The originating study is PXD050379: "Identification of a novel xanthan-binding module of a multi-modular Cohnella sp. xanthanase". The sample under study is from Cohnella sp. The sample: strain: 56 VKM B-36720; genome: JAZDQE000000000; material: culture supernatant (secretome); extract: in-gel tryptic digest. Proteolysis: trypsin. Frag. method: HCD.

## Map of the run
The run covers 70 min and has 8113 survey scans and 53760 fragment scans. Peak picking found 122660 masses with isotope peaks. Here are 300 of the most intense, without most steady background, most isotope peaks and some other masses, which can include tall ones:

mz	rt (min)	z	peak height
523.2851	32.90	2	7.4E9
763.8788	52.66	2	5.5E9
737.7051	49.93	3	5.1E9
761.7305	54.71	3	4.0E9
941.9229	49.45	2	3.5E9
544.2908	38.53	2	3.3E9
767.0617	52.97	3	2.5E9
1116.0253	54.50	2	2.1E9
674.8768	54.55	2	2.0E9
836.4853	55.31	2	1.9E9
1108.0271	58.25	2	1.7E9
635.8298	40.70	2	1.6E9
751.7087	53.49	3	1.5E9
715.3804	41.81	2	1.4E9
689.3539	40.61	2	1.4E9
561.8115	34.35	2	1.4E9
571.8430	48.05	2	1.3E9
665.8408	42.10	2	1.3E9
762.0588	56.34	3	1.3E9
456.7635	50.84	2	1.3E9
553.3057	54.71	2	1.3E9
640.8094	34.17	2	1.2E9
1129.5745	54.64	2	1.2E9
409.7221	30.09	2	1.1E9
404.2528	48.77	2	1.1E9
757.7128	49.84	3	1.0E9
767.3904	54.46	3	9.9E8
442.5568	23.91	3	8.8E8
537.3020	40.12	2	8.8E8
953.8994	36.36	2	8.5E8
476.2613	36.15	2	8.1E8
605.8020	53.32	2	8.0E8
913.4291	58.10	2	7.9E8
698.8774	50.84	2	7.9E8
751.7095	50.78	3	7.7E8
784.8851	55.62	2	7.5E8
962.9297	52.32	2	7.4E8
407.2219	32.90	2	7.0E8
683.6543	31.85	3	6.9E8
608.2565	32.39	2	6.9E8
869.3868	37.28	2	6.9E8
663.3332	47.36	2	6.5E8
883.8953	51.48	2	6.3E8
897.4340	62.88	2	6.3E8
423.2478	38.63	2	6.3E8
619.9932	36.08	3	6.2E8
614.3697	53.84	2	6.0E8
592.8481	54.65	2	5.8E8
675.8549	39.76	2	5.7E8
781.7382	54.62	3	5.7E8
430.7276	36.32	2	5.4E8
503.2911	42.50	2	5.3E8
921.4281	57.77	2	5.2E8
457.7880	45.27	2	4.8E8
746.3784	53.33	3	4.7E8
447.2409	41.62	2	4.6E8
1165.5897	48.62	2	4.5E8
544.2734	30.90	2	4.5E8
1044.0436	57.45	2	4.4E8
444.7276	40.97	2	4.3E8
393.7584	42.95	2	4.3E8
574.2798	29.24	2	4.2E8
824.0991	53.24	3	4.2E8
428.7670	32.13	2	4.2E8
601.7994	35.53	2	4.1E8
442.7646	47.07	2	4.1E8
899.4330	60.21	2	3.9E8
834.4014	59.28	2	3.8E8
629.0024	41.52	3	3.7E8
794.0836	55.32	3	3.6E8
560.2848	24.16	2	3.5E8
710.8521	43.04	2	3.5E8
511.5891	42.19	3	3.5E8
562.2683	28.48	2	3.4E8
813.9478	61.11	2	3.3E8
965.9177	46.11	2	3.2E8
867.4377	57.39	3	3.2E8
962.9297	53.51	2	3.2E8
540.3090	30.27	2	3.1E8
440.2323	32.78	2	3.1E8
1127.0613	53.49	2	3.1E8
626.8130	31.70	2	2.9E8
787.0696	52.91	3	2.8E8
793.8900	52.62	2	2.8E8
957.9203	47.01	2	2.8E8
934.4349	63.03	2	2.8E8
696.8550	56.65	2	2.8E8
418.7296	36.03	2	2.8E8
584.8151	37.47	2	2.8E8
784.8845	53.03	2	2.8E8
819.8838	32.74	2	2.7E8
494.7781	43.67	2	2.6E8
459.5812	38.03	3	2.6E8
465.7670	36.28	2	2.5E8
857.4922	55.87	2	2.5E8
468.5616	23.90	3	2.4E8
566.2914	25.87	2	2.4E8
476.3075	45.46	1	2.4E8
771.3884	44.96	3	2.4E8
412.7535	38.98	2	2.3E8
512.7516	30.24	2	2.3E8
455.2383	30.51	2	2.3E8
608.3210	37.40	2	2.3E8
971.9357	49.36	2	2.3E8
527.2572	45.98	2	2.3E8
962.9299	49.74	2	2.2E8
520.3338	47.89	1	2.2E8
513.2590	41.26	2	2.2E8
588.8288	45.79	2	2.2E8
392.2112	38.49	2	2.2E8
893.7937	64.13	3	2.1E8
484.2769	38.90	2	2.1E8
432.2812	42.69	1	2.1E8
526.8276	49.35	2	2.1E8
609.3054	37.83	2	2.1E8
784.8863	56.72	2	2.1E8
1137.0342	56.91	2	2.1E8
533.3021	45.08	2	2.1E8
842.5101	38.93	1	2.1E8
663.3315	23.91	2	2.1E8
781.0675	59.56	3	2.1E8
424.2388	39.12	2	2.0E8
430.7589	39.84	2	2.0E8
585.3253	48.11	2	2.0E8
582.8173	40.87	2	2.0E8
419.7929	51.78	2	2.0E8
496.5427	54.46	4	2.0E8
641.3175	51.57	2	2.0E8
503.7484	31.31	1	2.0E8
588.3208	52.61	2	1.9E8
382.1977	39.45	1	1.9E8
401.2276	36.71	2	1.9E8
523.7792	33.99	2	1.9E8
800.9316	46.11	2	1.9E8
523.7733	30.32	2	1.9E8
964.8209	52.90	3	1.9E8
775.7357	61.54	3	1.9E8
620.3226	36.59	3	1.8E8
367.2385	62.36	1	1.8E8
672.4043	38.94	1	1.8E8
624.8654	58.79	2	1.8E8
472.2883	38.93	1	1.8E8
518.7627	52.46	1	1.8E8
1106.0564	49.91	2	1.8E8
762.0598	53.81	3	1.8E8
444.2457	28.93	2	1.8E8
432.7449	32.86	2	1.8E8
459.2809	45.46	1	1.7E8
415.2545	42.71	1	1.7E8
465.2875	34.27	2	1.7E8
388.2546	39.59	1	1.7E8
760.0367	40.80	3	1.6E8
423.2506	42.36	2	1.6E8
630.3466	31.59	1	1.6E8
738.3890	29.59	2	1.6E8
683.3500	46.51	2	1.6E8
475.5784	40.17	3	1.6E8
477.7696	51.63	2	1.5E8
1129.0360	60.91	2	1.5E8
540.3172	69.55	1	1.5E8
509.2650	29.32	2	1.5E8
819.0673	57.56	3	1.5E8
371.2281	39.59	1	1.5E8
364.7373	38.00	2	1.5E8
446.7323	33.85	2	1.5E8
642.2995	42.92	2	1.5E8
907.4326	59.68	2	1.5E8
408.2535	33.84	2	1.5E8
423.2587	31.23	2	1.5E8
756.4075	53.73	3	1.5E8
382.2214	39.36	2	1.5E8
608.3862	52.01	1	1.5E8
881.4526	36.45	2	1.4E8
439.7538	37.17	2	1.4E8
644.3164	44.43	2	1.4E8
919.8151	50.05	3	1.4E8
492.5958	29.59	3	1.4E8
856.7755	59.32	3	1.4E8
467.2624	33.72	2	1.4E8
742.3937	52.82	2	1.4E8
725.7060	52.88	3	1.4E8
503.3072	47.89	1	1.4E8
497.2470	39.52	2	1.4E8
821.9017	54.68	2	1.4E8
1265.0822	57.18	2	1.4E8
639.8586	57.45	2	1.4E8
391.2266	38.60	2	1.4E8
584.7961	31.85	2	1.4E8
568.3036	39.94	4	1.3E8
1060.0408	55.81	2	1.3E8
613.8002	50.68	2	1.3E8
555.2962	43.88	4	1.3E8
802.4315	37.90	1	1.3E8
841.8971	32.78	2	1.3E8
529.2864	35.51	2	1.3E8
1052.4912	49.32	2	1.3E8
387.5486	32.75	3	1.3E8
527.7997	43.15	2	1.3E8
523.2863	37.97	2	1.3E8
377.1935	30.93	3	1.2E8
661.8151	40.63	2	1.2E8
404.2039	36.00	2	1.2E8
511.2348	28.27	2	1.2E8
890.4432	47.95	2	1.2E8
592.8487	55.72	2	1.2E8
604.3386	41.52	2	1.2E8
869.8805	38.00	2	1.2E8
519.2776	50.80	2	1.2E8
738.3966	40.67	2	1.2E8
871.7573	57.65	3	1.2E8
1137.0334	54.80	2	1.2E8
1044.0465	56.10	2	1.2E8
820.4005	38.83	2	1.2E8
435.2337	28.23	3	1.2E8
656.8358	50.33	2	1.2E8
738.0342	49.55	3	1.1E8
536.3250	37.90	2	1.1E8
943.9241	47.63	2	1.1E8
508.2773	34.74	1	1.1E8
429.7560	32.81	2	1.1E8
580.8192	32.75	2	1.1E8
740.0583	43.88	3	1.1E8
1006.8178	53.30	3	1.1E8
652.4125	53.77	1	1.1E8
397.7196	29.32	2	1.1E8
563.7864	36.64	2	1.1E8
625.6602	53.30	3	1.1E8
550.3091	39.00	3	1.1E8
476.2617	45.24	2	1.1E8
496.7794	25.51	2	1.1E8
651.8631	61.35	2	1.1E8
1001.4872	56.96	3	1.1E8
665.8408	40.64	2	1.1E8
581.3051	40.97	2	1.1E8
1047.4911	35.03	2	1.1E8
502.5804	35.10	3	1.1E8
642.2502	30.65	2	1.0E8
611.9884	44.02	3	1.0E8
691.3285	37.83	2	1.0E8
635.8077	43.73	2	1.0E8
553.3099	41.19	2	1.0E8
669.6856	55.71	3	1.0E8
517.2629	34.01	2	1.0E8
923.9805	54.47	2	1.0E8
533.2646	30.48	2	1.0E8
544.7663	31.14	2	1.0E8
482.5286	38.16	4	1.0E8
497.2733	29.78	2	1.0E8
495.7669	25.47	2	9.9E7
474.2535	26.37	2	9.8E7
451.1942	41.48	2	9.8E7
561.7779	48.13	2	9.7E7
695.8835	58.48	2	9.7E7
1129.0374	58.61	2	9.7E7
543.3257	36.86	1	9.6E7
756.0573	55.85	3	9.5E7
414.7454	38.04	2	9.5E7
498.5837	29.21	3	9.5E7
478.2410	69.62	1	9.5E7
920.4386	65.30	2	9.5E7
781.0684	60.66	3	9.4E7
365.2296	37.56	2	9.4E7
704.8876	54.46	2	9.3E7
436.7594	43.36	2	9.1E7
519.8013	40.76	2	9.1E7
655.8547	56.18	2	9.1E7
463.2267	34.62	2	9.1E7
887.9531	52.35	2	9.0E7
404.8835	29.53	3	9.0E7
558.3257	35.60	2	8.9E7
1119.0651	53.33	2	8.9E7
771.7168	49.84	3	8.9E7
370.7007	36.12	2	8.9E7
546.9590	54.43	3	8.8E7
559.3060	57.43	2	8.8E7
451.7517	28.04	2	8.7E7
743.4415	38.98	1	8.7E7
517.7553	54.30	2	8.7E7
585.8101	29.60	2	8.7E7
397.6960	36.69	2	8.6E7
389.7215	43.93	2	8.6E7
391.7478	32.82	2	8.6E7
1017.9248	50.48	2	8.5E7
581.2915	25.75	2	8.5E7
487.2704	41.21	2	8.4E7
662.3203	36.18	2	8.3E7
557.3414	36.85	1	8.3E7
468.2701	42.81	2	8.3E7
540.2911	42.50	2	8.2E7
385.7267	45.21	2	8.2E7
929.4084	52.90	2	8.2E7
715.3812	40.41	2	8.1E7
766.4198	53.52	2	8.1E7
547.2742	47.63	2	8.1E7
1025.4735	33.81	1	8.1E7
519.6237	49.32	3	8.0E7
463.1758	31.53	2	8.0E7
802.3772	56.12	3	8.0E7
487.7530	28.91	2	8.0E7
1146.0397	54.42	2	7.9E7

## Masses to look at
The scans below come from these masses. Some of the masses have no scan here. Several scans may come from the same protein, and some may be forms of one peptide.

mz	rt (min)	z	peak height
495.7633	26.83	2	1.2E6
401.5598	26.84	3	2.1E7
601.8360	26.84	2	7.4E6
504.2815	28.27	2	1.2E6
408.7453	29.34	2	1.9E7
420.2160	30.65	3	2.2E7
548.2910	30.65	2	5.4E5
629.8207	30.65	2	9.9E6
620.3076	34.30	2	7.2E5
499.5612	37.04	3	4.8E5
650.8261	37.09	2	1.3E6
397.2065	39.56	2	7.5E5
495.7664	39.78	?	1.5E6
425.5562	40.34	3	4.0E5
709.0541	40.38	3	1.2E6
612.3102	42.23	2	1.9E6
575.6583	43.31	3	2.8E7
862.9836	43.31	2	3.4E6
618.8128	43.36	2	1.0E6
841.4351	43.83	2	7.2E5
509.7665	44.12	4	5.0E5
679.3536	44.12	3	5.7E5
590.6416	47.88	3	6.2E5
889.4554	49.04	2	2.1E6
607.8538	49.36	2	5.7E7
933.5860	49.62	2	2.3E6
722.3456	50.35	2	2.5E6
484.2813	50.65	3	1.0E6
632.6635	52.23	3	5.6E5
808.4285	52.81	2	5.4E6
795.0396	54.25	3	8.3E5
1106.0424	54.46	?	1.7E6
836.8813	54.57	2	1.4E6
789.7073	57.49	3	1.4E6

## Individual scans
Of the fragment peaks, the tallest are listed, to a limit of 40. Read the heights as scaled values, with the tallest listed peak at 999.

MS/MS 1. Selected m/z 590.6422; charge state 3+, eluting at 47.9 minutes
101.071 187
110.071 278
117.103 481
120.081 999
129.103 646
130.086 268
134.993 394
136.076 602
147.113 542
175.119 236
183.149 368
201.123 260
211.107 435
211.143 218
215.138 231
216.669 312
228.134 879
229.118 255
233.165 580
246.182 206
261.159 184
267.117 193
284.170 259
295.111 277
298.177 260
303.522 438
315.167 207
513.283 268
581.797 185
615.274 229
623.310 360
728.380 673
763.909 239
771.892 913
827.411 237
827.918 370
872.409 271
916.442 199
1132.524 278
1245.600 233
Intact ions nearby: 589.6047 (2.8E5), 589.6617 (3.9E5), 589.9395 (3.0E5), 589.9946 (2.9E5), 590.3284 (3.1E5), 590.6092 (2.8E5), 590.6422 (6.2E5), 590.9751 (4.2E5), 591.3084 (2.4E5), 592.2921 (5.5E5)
Peptide call: VQSPILTDHIEFQDK, 0.90
Fragment annotation: 101.071: Q immonium, 110.071: H immonium, 120.081: F immonium, 129.103: y1-H2O, 130.086: y1-NH3, 147.113: y1, 183.149: internal PI-CO, 211.107: b2-NH3, 211.143: internal PI, 215.138: internal LT, 228.134: b2, 298.177: internal SPI, 315.167: b3, 623.310: y10²⁺, 728.380: y12²⁺, 771.892: y13²⁺, 827.411: y14-NH3²⁺, 827.918: y14-NH3²⁺ M+1, 916.442: y7, 1132.524: y9, 1245.600: y10

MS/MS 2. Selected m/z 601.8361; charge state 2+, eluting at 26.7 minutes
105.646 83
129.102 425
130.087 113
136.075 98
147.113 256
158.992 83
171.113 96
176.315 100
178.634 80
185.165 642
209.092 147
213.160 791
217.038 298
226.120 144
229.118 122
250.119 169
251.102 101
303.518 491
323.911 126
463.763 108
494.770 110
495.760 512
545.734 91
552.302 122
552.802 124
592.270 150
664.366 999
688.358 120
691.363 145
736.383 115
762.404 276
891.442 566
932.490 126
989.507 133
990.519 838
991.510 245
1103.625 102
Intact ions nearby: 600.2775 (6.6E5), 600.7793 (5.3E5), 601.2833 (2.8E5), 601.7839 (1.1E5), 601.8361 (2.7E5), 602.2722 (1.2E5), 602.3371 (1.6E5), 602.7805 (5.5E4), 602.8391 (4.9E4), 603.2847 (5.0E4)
Peptide call: VLVEASAKEEK, 0.99
Fragment annotation: 129.102: y1-H2O, 130.087: y1-NH3, 147.113: y1, 185.165: a2, 213.160: b2, 229.118: internal VE, 495.760: y9²⁺, 552.302: y10²⁺, 552.802: y10²⁺ M+1, 691.363: y6, 762.404: y7, 891.442: y8, 990.519: y9

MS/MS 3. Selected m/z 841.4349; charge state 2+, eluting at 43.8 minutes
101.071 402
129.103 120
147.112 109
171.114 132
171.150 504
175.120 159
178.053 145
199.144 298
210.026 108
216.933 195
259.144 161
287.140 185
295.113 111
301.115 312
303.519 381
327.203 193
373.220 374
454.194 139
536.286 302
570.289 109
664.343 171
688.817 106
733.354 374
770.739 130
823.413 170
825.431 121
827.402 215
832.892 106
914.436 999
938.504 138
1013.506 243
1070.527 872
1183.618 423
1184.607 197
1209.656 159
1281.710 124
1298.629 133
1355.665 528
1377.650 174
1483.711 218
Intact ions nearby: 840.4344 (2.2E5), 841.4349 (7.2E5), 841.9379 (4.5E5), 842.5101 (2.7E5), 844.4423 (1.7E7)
Peptide call: VVQGDLGVSYQYPTR, 0.99
Fragment annotation: 101.071: Q immonium, 171.114: internal LG, 171.150: a2, 175.120: y1, 199.144: b2, 259.144: y2-NH3, 301.115: internal QGD, 327.203: b3, 373.220: y3, 536.286: y4, 664.343: y5, 733.354: y13-H2O²⁺, 827.402: y6, 914.436: y7, 1013.506: y8, 1070.527: y9, 1183.618: y10, 1298.629: y11, 1355.665: y12, 1483.711: y13

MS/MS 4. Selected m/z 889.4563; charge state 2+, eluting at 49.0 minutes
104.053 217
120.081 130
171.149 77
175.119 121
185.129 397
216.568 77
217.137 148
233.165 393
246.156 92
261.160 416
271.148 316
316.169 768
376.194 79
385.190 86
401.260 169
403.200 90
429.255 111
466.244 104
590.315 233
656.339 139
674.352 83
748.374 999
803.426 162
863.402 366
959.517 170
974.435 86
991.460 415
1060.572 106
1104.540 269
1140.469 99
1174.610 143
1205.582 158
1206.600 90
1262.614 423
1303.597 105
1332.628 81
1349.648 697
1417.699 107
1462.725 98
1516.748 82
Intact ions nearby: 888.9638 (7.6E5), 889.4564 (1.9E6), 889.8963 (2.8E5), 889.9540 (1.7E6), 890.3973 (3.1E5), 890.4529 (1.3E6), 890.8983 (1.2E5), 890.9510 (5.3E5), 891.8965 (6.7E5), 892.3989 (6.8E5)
Peptide call: IAMISGTLQDPANGYAR, 0.90
Fragment annotation: 104.053: M immonium, 175.119: y1, 185.129: b2, 246.156: y2, 316.169: b3, 401.260: a4, 403.200: internal AMIS, 429.255: b4, 466.244: y4, 656.339: b7-H2O, 674.352: b7, 748.374: y7, 863.402: y8, 974.435: y9-NH3, 991.460: y9, 1104.540: y10, 1205.582: y11, 1262.614: y12, 1332.628: y13-NH3, 1349.648: y13, 1462.725: y14

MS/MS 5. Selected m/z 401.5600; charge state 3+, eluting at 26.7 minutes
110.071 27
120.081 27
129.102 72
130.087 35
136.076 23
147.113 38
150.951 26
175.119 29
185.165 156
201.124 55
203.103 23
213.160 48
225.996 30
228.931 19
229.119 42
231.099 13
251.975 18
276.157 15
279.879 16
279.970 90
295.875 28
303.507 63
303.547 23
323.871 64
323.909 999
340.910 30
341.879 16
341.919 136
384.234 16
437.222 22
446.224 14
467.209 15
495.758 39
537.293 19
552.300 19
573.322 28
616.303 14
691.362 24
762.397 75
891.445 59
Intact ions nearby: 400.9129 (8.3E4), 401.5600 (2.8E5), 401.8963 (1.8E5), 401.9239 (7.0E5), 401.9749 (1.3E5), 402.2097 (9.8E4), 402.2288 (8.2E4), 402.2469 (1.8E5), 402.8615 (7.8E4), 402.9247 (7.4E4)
The same neutral mass as scan 2, in a different charge state and at about the same time. The peaks in common include scan 2's b2, y1, y6, y7, y8, y9²⁺ and y10²⁺.
Peptide call: VLVEASAKEEK, 0.99
Fragment annotation: 129.102: y1-H2O, 130.087: y1-NH3, 147.113: y1, 185.165: a2, 203.103: y3²⁺, 213.160: b2, 276.157: y2, 437.222: y8-H2O²⁺, 446.224: y8²⁺, 495.758: y9²⁺, 552.300: y10²⁺, 691.362: y6, 762.397: y7, 891.445: y8

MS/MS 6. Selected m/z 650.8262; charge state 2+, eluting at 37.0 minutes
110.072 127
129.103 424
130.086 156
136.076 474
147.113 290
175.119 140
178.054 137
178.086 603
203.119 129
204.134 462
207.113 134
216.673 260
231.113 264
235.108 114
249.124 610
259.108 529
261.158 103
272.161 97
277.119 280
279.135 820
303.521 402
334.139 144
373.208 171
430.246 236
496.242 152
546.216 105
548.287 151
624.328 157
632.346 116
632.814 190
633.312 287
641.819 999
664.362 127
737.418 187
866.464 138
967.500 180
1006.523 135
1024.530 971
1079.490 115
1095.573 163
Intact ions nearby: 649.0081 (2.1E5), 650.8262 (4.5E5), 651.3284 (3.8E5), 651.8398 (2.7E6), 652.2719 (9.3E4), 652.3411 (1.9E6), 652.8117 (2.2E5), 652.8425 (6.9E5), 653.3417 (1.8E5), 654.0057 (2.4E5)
Peptide call: [Acetyl]-YAGTEIKYEGK, 0.85
Fragment annotation: 129.103: y1-H2O, 130.086: y1-NH3, 136.076: Y immonium, 147.113: y1, 178.086: a1, 204.134: y2, 249.124: a2, 259.108: b2-H2O, 277.119: b2, 334.139: b3, 496.242: y4, 546.216: b5-H2O, 548.287: y10²⁺, 624.328: y5, 641.819: p-H2O²⁺, 737.418: y6, 866.464: y7, 967.500: y8, 1006.523: y9-H2O, 1024.530: y9, 1079.490: b9-H2O, 1095.573: y10

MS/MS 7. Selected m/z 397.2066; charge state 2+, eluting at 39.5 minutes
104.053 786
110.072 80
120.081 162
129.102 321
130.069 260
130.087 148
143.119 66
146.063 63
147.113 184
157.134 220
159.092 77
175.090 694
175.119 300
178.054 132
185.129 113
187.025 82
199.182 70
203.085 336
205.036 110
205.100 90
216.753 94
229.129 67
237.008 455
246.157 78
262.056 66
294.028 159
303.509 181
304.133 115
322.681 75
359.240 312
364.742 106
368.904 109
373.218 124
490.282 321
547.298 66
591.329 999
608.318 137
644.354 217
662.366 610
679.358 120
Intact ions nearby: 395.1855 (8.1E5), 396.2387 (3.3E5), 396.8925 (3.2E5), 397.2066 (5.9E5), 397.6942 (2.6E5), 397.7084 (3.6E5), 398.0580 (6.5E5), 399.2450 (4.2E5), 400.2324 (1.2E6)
Peptide call: AMTMIAR, 0.85
Fragment annotation: 104.053: M immonium, 157.134: internal IA-CO, 175.090: a2, 175.119: y1, 185.129: internal IA, 203.085: b2, 229.129: y2-NH3, 246.157: y2, 304.133: b3, 359.240: y3, 490.282: y4, 591.329: y5

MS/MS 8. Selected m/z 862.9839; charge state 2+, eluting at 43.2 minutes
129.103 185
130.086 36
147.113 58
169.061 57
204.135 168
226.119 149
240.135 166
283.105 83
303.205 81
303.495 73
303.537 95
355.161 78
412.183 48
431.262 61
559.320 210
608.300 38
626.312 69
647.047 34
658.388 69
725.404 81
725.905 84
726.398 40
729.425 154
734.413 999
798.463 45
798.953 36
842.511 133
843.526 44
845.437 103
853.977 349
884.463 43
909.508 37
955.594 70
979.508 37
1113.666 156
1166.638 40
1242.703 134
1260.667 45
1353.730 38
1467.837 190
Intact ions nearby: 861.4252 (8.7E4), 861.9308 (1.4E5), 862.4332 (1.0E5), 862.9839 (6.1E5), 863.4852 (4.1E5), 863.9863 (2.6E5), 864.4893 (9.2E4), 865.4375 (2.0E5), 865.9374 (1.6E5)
Peptide call: EKPQEGTIIAVGAGAVGK, 0.99
Fragment annotation: 129.103: y1-H2O, 130.086: y1-NH3, 147.113: y1, 204.135: y2, 226.119: internal PQ, 240.135: b2-H2O, 303.205: y3, 355.161: internal PQE, 412.183: internal PQEG, 431.262: y5, 559.320: y7, 626.312: internal PQEGTI, 658.388: y8, 725.404: y16-H2O²⁺, 725.905: y16-NH3²⁺, 729.425: y9, 734.413: y16²⁺, 798.463: y17²⁺, 842.511: y10, 853.977: p-H2O²⁺, 955.594: y11, 979.508: b9-NH3, 1113.666: y13, 1166.638: b11, 1242.703: y14, 1353.730: y15-NH3

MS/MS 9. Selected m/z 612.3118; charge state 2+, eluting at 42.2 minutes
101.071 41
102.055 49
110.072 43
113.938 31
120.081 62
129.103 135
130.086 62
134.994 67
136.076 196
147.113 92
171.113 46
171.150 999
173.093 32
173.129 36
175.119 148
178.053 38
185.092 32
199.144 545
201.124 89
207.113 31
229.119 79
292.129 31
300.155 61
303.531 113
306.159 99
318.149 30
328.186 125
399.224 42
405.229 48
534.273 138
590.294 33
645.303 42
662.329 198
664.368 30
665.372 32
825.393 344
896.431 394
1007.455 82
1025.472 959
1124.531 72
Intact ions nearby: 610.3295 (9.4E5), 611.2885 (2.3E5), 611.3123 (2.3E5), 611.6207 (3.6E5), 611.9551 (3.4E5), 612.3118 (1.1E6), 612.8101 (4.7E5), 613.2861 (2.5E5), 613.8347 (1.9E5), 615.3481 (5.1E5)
Peptide call: VVEAYQEVMR, 0.99
Fragment annotation: 101.071: Q immonium, 102.055: E immonium, 136.076: Y immonium, 171.150: a2, 175.119: y1, 199.144: b2, 201.124: internal VE-CO, 229.119: internal VE, 292.129: internal YQ, 300.155: internal VEA, 306.159: y2, 328.186: b3, 399.224: b4, 405.229: y3, 534.273: y4, 645.303: y5-NH3, 662.329: y5, 825.393: y6, 896.431: y7, 1007.455: y8-H2O, 1025.472: y8, 1124.531: y9

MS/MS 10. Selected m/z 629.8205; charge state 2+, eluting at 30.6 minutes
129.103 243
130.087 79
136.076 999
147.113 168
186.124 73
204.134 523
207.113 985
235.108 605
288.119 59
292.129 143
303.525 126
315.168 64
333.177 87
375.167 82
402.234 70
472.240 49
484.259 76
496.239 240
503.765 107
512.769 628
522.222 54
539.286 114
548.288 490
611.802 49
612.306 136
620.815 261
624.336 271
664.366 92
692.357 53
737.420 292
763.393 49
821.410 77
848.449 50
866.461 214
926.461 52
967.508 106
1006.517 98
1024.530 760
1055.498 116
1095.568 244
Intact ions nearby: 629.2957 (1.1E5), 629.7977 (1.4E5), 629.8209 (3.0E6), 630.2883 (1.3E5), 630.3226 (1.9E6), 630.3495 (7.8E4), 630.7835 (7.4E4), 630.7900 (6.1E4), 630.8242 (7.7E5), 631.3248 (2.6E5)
Relative to scan 6, this peptide measures about 42.01 Da lighter. Recurring here: scan 6's y4, y5, y6, y7, y8, y9, y10 and y10²⁺. Moved by the same mass: scan 6's b2 to 235.108, b3 to 292.129.
Peptide call: YAGTEIKYEGK, 0.99
Fragment annotation: 129.103: y1-H2O, 130.087: y1-NH3, 136.076: Y immonium, 147.113: y1, 186.124: y2-H2O, 204.134: y2, 207.113: a2, 235.108: b2, 288.119: internal GTE, 292.129: b3, 315.168: y3-H2O, 333.177: y3, 375.167: b4-H2O, 484.259: y8²⁺, 496.239: y4, 503.765: y9-H2O²⁺, 512.769: y9²⁺, 522.222: b5, 539.286: y10-H2O²⁺, 548.288: y10²⁺, 620.815: p-H2O²⁺, 624.336: y5, 737.420: y6, 763.393: b7, 848.449: y7-H2O, 866.461: y7, 926.461: b8, 967.508: y8, 1006.517: y9-H2O, 1024.530: y9, 1055.498: b9, 1095.568: y10

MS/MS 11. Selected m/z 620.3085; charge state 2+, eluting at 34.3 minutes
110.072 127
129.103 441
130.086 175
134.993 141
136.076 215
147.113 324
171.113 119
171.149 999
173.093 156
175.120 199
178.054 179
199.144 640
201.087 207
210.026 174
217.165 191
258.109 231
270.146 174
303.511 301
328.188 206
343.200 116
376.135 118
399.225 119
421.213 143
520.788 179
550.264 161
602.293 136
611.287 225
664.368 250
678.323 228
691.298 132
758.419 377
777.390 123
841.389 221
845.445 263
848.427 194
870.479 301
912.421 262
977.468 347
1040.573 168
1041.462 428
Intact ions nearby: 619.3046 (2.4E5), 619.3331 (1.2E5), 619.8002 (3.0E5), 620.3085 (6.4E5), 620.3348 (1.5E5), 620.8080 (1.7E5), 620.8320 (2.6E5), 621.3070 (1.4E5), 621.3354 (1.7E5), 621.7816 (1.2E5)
Against scan 9, this peptide measures about 15.99 Da heavier. The peaks in common include that scan's b2, b3, b4 and y1. Shifted by that mass: scan 9's y4 to 550.264, y5 to 678.323, y6 to 841.389, y7 to 912.421, y8 to 1041.462.
Peptide call: VVEAYQEVM[Oxidation]R, 0.99
Fragment annotation: 136.076: Y immonium, 171.149: a2, 175.120: y1, 199.144: b2, 328.188: b3, 399.225: b4, 550.264: y4, 678.323: y5, 777.390: y6-CH4SO, 841.389: y6, 848.427: y7-CH4SO, 912.421: y7, 977.468: y8-CH4SO, 1041.462: y8

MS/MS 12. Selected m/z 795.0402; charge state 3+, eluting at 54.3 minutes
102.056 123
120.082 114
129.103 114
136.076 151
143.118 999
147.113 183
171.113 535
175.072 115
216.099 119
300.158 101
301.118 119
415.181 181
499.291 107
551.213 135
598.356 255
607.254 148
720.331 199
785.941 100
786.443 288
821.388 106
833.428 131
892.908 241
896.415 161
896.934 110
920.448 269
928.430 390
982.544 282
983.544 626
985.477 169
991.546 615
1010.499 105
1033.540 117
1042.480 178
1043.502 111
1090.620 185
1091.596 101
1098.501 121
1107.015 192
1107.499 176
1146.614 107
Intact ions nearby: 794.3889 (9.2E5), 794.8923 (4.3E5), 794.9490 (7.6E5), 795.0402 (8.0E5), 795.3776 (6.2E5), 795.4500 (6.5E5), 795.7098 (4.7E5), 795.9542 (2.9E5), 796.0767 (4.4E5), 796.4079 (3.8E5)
Peptide call: GIEDIANM[Oxidation]YHYNIILC[Carbamidomethyl]NADK, 0.90
Fragment annotation: 102.056: E immonium, 129.103: y1-H2O, 136.076: Y immonium, 143.118: a2, 147.113: y1, 171.113: b2, 300.158: b3, 301.118: internal NAD, 415.181: b4, 607.254: y5, 720.331: y6, 833.428: y7, 892.908: y14²⁺, 928.430: y15²⁺, 1042.480: y17²⁺, 1043.502: y9-NH3, 1098.501: y18-NH3²⁺, 1107.015: y18²⁺

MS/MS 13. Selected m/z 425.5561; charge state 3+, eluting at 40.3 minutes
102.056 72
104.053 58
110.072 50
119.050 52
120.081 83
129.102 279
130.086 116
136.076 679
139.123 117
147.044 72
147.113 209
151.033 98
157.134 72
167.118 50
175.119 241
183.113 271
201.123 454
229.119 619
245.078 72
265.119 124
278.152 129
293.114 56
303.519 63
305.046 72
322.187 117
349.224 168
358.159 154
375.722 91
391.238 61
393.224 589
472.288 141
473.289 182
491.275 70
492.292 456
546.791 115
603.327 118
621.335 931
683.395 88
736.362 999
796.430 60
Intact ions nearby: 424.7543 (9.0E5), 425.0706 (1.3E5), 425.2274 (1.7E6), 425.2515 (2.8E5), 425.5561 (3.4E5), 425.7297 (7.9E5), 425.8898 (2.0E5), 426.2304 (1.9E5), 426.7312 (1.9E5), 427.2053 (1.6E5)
Peptide call: YEGKEYLIMK isolated at M+1, 0.90
Fragment annotation: 102.056: E immonium, 104.053: M immonium, 129.102: y1-H2O, 130.086: y1-NH3, 136.076: Y immonium, 147.113: y1, 265.119: a2, 278.152: y2, 293.114: b2, 391.238: y3, 491.275: y8²⁺, 546.791: y9-H2O²⁺, 796.430: y6

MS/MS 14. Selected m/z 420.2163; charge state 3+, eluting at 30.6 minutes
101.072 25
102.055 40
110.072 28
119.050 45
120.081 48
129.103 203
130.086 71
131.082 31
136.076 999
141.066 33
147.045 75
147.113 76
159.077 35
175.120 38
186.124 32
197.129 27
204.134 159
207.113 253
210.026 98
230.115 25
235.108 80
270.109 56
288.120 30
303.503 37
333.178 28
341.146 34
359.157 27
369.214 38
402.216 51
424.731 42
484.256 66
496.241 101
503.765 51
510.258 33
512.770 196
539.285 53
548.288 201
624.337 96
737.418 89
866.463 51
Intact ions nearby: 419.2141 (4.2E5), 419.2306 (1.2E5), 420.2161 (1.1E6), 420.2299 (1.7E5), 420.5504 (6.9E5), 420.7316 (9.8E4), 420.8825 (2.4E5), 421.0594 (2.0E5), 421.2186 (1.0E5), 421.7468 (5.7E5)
The same neutral mass as scan 10, in a different charge state and at about the same time. Shared peaks include scan 10's y3, y4, y5, y6, y7, y8²⁺, y9²⁺ and y10²⁺.
Peptide call: YAGTEIKYEGK, 0.99
Fragment annotation: 102.055: E immonium, 129.103: y1-H2O, 130.086: y1-NH3, 131.082: internal GT-CO, 136.076: Y immonium, 141.066: internal GT-H2O, 147.113: y1, 159.077: internal GT, 186.124: y2-H2O, 204.134: y2, 207.113: a2, 230.115: internal AGT, 235.108: b2, 270.109: internal GTE-H2O, 288.120: internal GTE, 333.178: y3, 359.157: internal AGTE, 369.214: y6²⁺, 424.731: y7-H2O²⁺, 484.256: y8²⁺, 496.241: y4, 503.765: y9-H2O²⁺, 512.770: y9²⁺, 539.285: y10-H2O²⁺, 548.288: y10²⁺, 624.337: y5, 737.418: y6, 866.463: y7

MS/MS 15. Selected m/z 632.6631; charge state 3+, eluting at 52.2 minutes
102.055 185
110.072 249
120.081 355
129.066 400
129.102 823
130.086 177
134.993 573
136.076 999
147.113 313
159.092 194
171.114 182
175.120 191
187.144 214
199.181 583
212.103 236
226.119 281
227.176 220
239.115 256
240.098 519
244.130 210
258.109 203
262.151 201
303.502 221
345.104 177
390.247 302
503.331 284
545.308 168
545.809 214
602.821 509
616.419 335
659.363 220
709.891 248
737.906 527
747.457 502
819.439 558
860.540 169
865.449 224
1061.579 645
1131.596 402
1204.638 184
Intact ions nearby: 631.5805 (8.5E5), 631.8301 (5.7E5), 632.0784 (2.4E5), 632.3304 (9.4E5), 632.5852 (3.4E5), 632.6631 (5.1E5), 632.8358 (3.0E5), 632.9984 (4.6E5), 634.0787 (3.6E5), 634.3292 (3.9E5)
Peptide call: EQYGLDKPVWQQYLK isolated at M+1, 0.90
Fragment annotation: 102.055: a1, 129.102: y1-H2O, 130.086: y1-NH3, 136.076: Y immonium, 147.113: y1, 159.092: W immonium, 240.098: b2-H2O, 258.109: b2, 737.906: y12²⁺, 819.439: y13²⁺, 865.449: y6, 1061.579: y8

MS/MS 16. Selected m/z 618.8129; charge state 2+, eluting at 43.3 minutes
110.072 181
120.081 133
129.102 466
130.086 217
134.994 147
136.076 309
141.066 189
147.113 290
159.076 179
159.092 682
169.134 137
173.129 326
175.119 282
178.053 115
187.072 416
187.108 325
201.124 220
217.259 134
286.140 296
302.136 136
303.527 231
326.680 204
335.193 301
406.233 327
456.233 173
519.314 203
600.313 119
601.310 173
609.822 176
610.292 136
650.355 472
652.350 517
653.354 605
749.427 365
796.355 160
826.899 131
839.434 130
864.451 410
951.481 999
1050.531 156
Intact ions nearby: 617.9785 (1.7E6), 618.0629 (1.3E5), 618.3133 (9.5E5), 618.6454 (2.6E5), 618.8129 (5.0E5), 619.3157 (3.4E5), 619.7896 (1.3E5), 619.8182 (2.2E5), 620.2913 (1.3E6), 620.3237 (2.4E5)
Peptide call: ADVSDVMIASTK, 0.99
Fragment annotation: 129.102: y1-H2O, 130.086: y1-NH3, 147.113: y1, 159.076: a2, 187.072: b2, 187.108: internal VS, 286.140: b3, 302.136: internal DVS, 335.193: y3, 406.233: y4, 519.314: y5, 650.355: y6, 749.427: y7, 864.451: y8, 951.481: y9

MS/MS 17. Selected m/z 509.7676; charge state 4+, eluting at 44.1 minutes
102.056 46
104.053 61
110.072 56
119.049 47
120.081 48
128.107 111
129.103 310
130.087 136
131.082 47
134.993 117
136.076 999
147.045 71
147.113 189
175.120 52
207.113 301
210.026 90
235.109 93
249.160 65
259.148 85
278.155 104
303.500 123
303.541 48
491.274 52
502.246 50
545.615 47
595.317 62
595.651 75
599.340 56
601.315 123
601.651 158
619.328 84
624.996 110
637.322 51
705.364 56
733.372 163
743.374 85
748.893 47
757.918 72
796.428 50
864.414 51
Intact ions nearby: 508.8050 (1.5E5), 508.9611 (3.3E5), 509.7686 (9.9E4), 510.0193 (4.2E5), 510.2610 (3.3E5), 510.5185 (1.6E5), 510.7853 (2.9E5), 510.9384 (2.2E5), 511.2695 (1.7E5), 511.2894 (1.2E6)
Relative to scan 14, this peptide measures about 777.41 Da heavier. Recurring here: scan 14's b2 and y1. Moved by the same mass, divided by the ion's charge: that scan's y6²⁺ to 757.918 (y12²⁺ here).
Peptide call: YAGTEIKYEGKEYLIMK, 0.99
Fragment annotation: 102.056: E immonium, 104.053: M immonium, 129.103: y1-H2O, 130.087: y1-NH3, 136.076: Y immonium, 147.113: y1, 207.113: a2, 235.109: b2, 278.155: y2, 491.274: y8²⁺, 601.315: y15³⁺, 601.651: y15³⁺ M+1, 624.996: y16³⁺, 637.322: y10²⁺, 757.918: y12²⁺, 796.428: y6

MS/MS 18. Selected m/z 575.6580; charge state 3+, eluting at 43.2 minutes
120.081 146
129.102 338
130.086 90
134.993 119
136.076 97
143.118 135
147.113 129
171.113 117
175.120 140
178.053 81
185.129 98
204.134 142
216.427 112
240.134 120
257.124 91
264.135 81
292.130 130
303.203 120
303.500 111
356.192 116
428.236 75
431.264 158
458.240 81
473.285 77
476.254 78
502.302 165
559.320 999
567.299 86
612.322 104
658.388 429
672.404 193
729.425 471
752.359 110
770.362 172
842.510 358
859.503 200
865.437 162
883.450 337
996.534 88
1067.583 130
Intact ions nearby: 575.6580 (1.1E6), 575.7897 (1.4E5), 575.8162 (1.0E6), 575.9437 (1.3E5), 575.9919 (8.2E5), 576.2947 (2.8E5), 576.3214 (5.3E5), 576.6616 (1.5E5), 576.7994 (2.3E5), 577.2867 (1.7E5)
Same neutral mass as scan 8, at another charge and at about the same time. Recurring here: scan 8's y1, y2, y3, y5, y7, y8, y9 and y10.
Peptide call: EKPQEGTIIAVGAGAVGK, 0.99
Fragment annotation: 129.102: y1-H2O, 130.086: y1-NH3, 143.118: internal AV-CO, 147.113: y1, 171.113: internal AV, 185.129: internal IA, 204.134: y2, 240.134: b2-H2O, 257.124: internal GAGA, 303.203: y3, 431.264: y5, 502.302: y6, 559.320: y7, 658.388: y8, 729.425: y9, 752.359: b7-H2O, 770.362: b7, 842.510: y10, 865.437: b8-H2O, 883.450: b8, 996.534: b9, 1067.583: b10

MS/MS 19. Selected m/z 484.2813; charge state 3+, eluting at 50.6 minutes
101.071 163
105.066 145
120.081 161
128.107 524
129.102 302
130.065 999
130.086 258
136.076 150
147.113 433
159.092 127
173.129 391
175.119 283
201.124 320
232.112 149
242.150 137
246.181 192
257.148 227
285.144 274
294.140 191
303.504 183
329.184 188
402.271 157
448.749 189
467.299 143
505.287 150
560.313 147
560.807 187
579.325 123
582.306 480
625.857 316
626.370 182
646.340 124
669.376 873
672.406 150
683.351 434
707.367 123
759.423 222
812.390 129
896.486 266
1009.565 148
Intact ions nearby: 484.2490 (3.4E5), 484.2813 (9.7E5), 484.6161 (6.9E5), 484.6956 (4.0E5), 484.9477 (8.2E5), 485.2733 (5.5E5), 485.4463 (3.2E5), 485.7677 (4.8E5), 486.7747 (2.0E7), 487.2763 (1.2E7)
Peptide call: ISLQLHIEDGVVK, 0.99
Fragment annotation: 101.071: Q immonium, 129.102: y1-H2O, 130.086: y1-NH3, 147.113: y1, 173.129: y3²⁺, 201.124: b2, 242.150: internal LQ, 246.181: y2, 329.184: internal SLQ, 402.271: y4, 448.749: y8²⁺, 505.287: y9²⁺, 560.313: y10-H2O²⁺, 560.807: y10-NH3²⁺, 625.857: y11²⁺, 646.340: y6, 669.376: y12²⁺, 759.423: y7, 896.486: y8, 1009.565: y9

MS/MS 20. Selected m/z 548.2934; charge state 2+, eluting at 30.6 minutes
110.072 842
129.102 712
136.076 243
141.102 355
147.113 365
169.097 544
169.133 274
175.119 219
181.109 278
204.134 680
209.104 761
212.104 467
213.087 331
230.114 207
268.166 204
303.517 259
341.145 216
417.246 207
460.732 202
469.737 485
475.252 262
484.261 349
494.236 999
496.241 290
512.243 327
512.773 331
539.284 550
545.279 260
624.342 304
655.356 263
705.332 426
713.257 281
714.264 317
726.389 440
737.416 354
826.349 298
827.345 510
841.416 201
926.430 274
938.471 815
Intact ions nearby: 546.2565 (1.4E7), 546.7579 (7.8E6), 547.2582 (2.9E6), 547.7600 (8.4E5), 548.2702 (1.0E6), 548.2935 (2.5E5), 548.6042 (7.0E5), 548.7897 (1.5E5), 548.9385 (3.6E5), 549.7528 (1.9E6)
Against scan 10, the neutral mass is about 163.05 Da lighter. The two peak together, so the shorter may have broken off the longer in the ion source. The peaks in common include that scan's y1, y2, y4, y5, y6, y8²⁺ and y9²⁺.
Peptide call: AGTEIKYEGK, 0.90
Fragment annotation: 129.102: y1-H2O, 136.076: Y immonium, 147.113: y1, 204.134: y2, 212.104: b3-H2O, 230.114: b3, 341.145: b4-H2O, 475.252: y8-H2O²⁺, 484.261: y8²⁺, 496.241: y4, 512.773: y9²⁺, 539.284: p-H2O²⁺, 624.342: y5, 737.416: y6

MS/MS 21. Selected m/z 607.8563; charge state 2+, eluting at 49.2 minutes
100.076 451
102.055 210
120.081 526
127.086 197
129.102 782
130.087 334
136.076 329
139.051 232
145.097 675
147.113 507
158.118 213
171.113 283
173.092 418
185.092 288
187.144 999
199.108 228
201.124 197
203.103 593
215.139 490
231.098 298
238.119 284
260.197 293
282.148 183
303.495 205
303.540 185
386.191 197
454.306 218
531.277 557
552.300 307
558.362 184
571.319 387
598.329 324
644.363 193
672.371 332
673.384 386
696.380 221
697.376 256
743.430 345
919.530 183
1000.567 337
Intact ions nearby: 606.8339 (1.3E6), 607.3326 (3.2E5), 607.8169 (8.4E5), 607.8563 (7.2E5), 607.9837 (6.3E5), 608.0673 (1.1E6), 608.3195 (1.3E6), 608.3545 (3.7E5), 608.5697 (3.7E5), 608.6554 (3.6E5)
Peptide call: TLSGIVLPDTAK, 0.90
Fragment annotation: 129.102: y1-H2O, 130.087: y1-NH3, 147.113: y1, 187.144: a2, 201.124: y2-NH3, 215.139: b2, 531.277: y5, 644.363: y6, 743.430: y7, 1000.567: y10

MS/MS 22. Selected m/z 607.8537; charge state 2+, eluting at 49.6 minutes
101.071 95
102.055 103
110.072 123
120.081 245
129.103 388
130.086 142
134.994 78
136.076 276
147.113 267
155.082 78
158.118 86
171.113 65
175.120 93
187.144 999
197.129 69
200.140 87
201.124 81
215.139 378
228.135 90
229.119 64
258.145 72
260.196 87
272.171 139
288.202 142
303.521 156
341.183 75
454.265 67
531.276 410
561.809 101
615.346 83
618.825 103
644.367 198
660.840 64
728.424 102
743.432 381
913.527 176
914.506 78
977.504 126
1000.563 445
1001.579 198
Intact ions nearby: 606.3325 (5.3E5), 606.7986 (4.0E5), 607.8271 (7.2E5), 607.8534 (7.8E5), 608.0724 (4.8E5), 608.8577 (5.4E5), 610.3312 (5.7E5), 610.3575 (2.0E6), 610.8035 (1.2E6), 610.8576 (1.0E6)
Same precursor as scan 21 and at about the same time. Recurring here: that scan's b2, y1, y5, y6, y7 and y10.
Peptide call: TLSGIVLPDTAK, 0.99
Fragment annotation: 129.103: y1-H2O, 130.086: y1-NH3, 147.113: y1, 171.113: internal GI, 187.144: a2, 197.129: b2-H2O, 200.140: y2-H2O, 201.124: y2-NH3, 215.139: b2, 258.145: internal LSG, 341.183: b4-H2O, 454.265: b5-H2O, 531.276: y5, 644.367: y6, 743.432: y7, 913.527: y9, 1000.563: y10

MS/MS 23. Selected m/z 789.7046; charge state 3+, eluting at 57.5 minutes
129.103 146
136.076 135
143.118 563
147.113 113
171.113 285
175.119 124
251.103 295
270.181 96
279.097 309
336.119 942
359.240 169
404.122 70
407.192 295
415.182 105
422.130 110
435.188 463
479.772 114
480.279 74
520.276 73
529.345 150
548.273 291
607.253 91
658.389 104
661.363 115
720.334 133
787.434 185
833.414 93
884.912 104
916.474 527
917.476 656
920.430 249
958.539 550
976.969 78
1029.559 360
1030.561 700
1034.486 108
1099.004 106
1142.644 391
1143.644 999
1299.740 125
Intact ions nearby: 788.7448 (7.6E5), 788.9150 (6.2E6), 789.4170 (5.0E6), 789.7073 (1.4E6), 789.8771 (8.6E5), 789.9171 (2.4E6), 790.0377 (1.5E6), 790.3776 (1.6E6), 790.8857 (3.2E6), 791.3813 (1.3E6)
Relative to scan 12, the neutral mass is about 16.01 Da lighter. Recurring here: that scan's b2, b4, y1, y5, y6 and y7. Moved by the same mass, divided by the ion's charge: that scan's y14²⁺ to 884.912, y15²⁺ to 920.430, y17²⁺ to 1034.486, y18²⁺ to 1099.004.
Peptide call: GIEDIANMYHYNIILC[Carbamidomethyl]NADK, 0.90
Fragment annotation: 129.103: y1-H2O, 136.076: Y immonium, 143.118: a2, 147.113: y1, 171.113: b2, 415.182: b4, 607.253: y5, 720.334: y6, 833.414: y7, 884.912: y14²⁺, 920.430: y15²⁺, 976.969: y16²⁺, 1034.486: y17²⁺, 1099.004: y18²⁺

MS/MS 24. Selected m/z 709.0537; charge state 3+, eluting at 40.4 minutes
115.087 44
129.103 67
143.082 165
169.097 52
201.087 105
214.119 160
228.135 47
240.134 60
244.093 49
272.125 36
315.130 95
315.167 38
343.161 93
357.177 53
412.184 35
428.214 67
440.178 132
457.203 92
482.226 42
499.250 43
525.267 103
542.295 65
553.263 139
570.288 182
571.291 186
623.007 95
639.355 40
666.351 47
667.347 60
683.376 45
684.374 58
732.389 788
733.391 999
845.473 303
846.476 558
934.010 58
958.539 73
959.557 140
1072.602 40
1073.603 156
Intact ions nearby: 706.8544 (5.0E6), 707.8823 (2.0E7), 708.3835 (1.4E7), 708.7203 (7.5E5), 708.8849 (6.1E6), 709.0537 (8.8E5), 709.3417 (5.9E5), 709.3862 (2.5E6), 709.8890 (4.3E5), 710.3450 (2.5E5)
Peptide call: EKPQEGTIIAVGAGAVGKDGAR isolated at M+1, 0.50
Fragment annotation: 169.097: b3-H2O²⁺, 240.134: b2-H2O, 623.007: y20³⁺, 667.347: b14-H2O²⁺, 684.374: y7-H2O, 845.473: b18-NH3²⁺, 934.010: y20²⁺

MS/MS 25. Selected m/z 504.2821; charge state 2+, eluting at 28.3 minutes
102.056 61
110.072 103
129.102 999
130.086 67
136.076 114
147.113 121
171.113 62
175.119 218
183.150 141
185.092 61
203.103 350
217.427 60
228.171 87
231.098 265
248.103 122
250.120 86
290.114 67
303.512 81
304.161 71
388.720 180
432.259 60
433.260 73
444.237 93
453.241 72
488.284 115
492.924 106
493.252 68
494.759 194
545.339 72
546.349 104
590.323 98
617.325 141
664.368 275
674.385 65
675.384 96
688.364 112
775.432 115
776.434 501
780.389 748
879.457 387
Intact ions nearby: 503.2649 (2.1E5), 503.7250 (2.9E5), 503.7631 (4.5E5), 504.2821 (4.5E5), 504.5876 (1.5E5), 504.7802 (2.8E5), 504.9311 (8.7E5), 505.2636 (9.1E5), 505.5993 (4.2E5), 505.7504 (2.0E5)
Peptide call: KVYEAIER, 0.99
Fragment annotation: 102.056: E immonium, 136.076: Y immonium, 175.119: y1, 228.171: b2, 304.161: y2, 488.284: y4, 617.325: y5, 780.389: y6, 879.457: y7

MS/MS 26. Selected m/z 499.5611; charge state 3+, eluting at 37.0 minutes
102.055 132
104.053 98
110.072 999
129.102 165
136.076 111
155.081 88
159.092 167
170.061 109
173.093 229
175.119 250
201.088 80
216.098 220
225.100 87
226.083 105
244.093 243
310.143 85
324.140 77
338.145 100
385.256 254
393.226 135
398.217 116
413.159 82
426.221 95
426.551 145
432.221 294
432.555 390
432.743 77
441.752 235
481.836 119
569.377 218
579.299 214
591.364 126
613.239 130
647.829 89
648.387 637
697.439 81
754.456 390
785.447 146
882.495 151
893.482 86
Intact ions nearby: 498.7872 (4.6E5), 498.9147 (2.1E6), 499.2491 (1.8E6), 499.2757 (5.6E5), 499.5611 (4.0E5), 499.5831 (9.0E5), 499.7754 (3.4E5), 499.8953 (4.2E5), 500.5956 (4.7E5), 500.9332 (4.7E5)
Peptide call: WNQASEDWHAPR, 0.60
Fragment annotation: 102.055: E immonium, 110.072: H immonium, 159.092: W immonium, 175.119: y1

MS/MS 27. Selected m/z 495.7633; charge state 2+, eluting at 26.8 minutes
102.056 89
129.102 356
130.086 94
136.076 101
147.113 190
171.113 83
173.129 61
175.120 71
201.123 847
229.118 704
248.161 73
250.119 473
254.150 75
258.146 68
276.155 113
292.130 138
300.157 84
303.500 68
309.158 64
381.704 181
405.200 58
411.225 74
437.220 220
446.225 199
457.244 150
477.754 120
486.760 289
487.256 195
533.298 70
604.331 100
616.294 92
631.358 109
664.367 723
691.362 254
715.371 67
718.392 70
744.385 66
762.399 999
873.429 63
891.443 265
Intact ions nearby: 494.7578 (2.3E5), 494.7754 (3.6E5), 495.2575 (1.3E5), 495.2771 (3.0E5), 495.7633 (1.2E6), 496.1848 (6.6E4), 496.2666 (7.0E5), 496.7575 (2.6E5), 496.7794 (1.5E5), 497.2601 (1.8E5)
Against scan 2, this peptide measures about 212.15 Da lighter. Recurring here: that scan's y1, y6, y7 and y8. Shifted by that mass, divided by the ion's charge: scan 2's y10²⁺ to 446.225 (y8²⁺ here).
Peptide call: VEASAKEEK, 0.90
Fragment annotation: 102.056: E immonium, 129.102: y1-H2O, 130.086: y1-NH3, 147.113: y1, 201.123: a2, 229.118: b2, 258.146: y2-H2O, 276.155: y2, 300.157: b3, 381.704: y7²⁺, 405.200: y3, 437.220: y8-H2O²⁺, 446.225: y8²⁺, 533.298: y4, 604.331: y5, 691.362: y6, 744.385: y7-H2O, 762.399: y7, 873.429: y8-H2O, 891.443: y8

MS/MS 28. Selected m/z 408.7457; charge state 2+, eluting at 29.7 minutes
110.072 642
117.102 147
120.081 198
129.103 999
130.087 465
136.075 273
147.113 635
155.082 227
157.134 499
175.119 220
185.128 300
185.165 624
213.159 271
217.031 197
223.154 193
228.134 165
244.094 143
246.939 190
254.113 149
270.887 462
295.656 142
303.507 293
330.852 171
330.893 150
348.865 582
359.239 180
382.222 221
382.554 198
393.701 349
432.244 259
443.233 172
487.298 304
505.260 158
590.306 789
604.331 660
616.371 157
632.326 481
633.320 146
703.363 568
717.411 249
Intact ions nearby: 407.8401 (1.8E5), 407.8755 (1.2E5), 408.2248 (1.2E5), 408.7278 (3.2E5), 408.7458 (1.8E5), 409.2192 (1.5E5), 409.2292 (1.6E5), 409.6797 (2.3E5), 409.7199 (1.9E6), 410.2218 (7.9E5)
Against scan 2, this peptide measures about 386.18 Da lighter. The peaks in common include scan 2's b2 and y1. Moved by the same mass: that scan's y8 to 505.260 (y5 here), y9 to 604.331 (y6 here).
Peptide call: VLVEASAK, 0.80
Fragment annotation: 129.103: y1-H2O, 130.087: y1-NH3, 147.113: y1, 185.165: a2, 213.159: b2, 505.260: y5, 604.331: y6, 717.411: y7

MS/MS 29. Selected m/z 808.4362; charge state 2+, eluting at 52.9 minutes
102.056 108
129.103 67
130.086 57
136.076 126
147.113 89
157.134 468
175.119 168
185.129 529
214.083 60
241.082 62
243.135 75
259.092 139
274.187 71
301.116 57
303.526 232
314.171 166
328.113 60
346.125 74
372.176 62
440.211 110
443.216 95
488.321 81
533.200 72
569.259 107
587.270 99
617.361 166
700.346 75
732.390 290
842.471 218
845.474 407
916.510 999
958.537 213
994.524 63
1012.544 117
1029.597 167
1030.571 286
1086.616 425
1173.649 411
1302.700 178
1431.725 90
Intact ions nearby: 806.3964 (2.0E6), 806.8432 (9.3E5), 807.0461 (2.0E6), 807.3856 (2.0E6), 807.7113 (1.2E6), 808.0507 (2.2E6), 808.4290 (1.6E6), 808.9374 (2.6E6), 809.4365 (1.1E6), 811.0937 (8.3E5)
Peptide call: ALEESGIALDE[Methyl]SLVR, 0.50
Fragment annotation: 102.056: E immonium, 157.134: a2, 175.119: y1, 185.129: b2, 241.082: internal EE-H2O, 243.135: internal LE, 259.092: internal EE, 274.187: y2, 314.171: b3, 328.113: internal EES-H2O, 346.125: internal EES, 372.176: internal LEE, 443.216: b4, 569.259: b6-H2O, 587.270: b6, 617.361: y5, 700.346: b7, 732.390: y6, 845.474: y7, 916.510: y8, 1029.597: y9, 1086.616: y10, 1173.649: y11, 1302.700: y12, 1431.725: y13

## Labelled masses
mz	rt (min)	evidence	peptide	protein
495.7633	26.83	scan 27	VEASAKEEK	groES
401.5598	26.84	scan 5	VLVEASAKEEK	groES
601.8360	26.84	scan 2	VLVEASAKEEK	groES
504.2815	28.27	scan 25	KVYEAIER	ccpA
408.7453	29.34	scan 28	VLVEASAK (uncertain)	groES, if the peptide is right
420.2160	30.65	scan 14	YAGTEIKYEGK	groES
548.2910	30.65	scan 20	AGTEIKYEGK	groES
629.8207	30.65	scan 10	YAGTEIKYEGK	groES
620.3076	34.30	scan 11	VVEAYQEVM[Oxidation]R	fliE
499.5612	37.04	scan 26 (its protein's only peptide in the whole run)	WNQASEDWHAPR (uncertain)	Uncharacterized protein YndB with AHSA1/START domain (A0A3D9JNN9), if the peptide is right (rests on one peptide)
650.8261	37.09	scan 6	[Acetyl]-YAGTEIKYEGK	groES
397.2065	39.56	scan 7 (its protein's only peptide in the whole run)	AMTMIAR	GerAB/ArcD/ProY family transporter (A0ABT6TPF1) (rests on one peptide)
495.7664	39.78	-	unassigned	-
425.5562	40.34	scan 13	YEGKEYLIMK isolated at M+1	groES
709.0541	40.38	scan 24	EKPQEGTIIAVGAGAVGKDGAR isolated at M+1 (uncertain)	groES, if the peptide is right
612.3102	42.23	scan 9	VVEAYQEVMR	fliE
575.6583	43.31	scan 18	EKPQEGTIIAVGAGAVGK	groES
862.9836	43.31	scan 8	EKPQEGTIIAVGAGAVGK	groES
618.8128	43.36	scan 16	ADVSDVMIASTK	fliE
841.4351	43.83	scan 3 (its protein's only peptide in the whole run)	VVQGDLGVSYQYPTR	ABC transporter permease (A0ABT6TL91) (rests on one peptide)
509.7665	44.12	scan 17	YAGTEIKYEGKEYLIMK	groES
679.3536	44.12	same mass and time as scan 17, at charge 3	YAGTEIKYEGKEYLIMK	groES
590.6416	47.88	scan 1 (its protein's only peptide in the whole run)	VQSPILTDHIEFQDK	ADP-heptose synthase (A0ABT6TFT8) (rests on one peptide)
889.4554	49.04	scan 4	IAMISGTLQDPANGYAR	ccpA
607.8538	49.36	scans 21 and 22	TLSGIVLPDTAK	groES
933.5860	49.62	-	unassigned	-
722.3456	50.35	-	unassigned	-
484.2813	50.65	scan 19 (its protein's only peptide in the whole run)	ISLQLHIEDGVVK	SUF system NifU family Fe-S cluster assembly protein (A0ABT6TG24) (rests on one peptide)
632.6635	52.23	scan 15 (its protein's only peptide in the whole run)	EQYGLDKPVWQQYLK isolated at M+1	ABC transporter permease (A0ABT6TL91) (rests on one peptide)
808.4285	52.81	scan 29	ALEESGIALDE[Methyl]SLVR (only a guess)	ccpA, if the peptide is right
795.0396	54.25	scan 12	GIEDIANM[Oxidation]YHYNIILC[Carbamidomethyl]NADK	ccpA
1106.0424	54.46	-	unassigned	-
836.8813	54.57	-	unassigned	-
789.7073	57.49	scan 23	GIEDIANMYHYNIILC[Carbamidomethyl]NADK	ccpA

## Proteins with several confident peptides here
- Scans 2, 5, 6, 8, 10, 13, 14, 17, 18, 20, 21, 22 and 27: 8 peptides of Co-chaperonin GroES (groES, A0ABT6TBL6, Cohnella hashimotonis). These scans cover residues 9-49 and 69-85 of its 94 residues. Scans 24 and 28 may belong here too.
- Scans 3 and 15: 2 peptides of ABC transporter permease (KB449_21930, A0ABT6TL91, Cohnella hashimotonis). These scans cover residues 52-66 and 71-85 of its 309 residues.
- Scans 4, 12, 23 and 25: 3 peptides of Catabolite control protein A (ccpA, A0ABT6TI11, Cohnella hashimotonis). These scans cover residues 36-43, 81-100 and 180-196 of its 335 residues. Scan 29 may belong here too.
- Scans 9, 11 and 16: 2 peptides of Flagellar hook-basal body complex protein FliE (fliE, A0ABT6TIT2, Cohnella hashimotonis). These scans cover residues 66-77 and 92-101 of its 104 residues.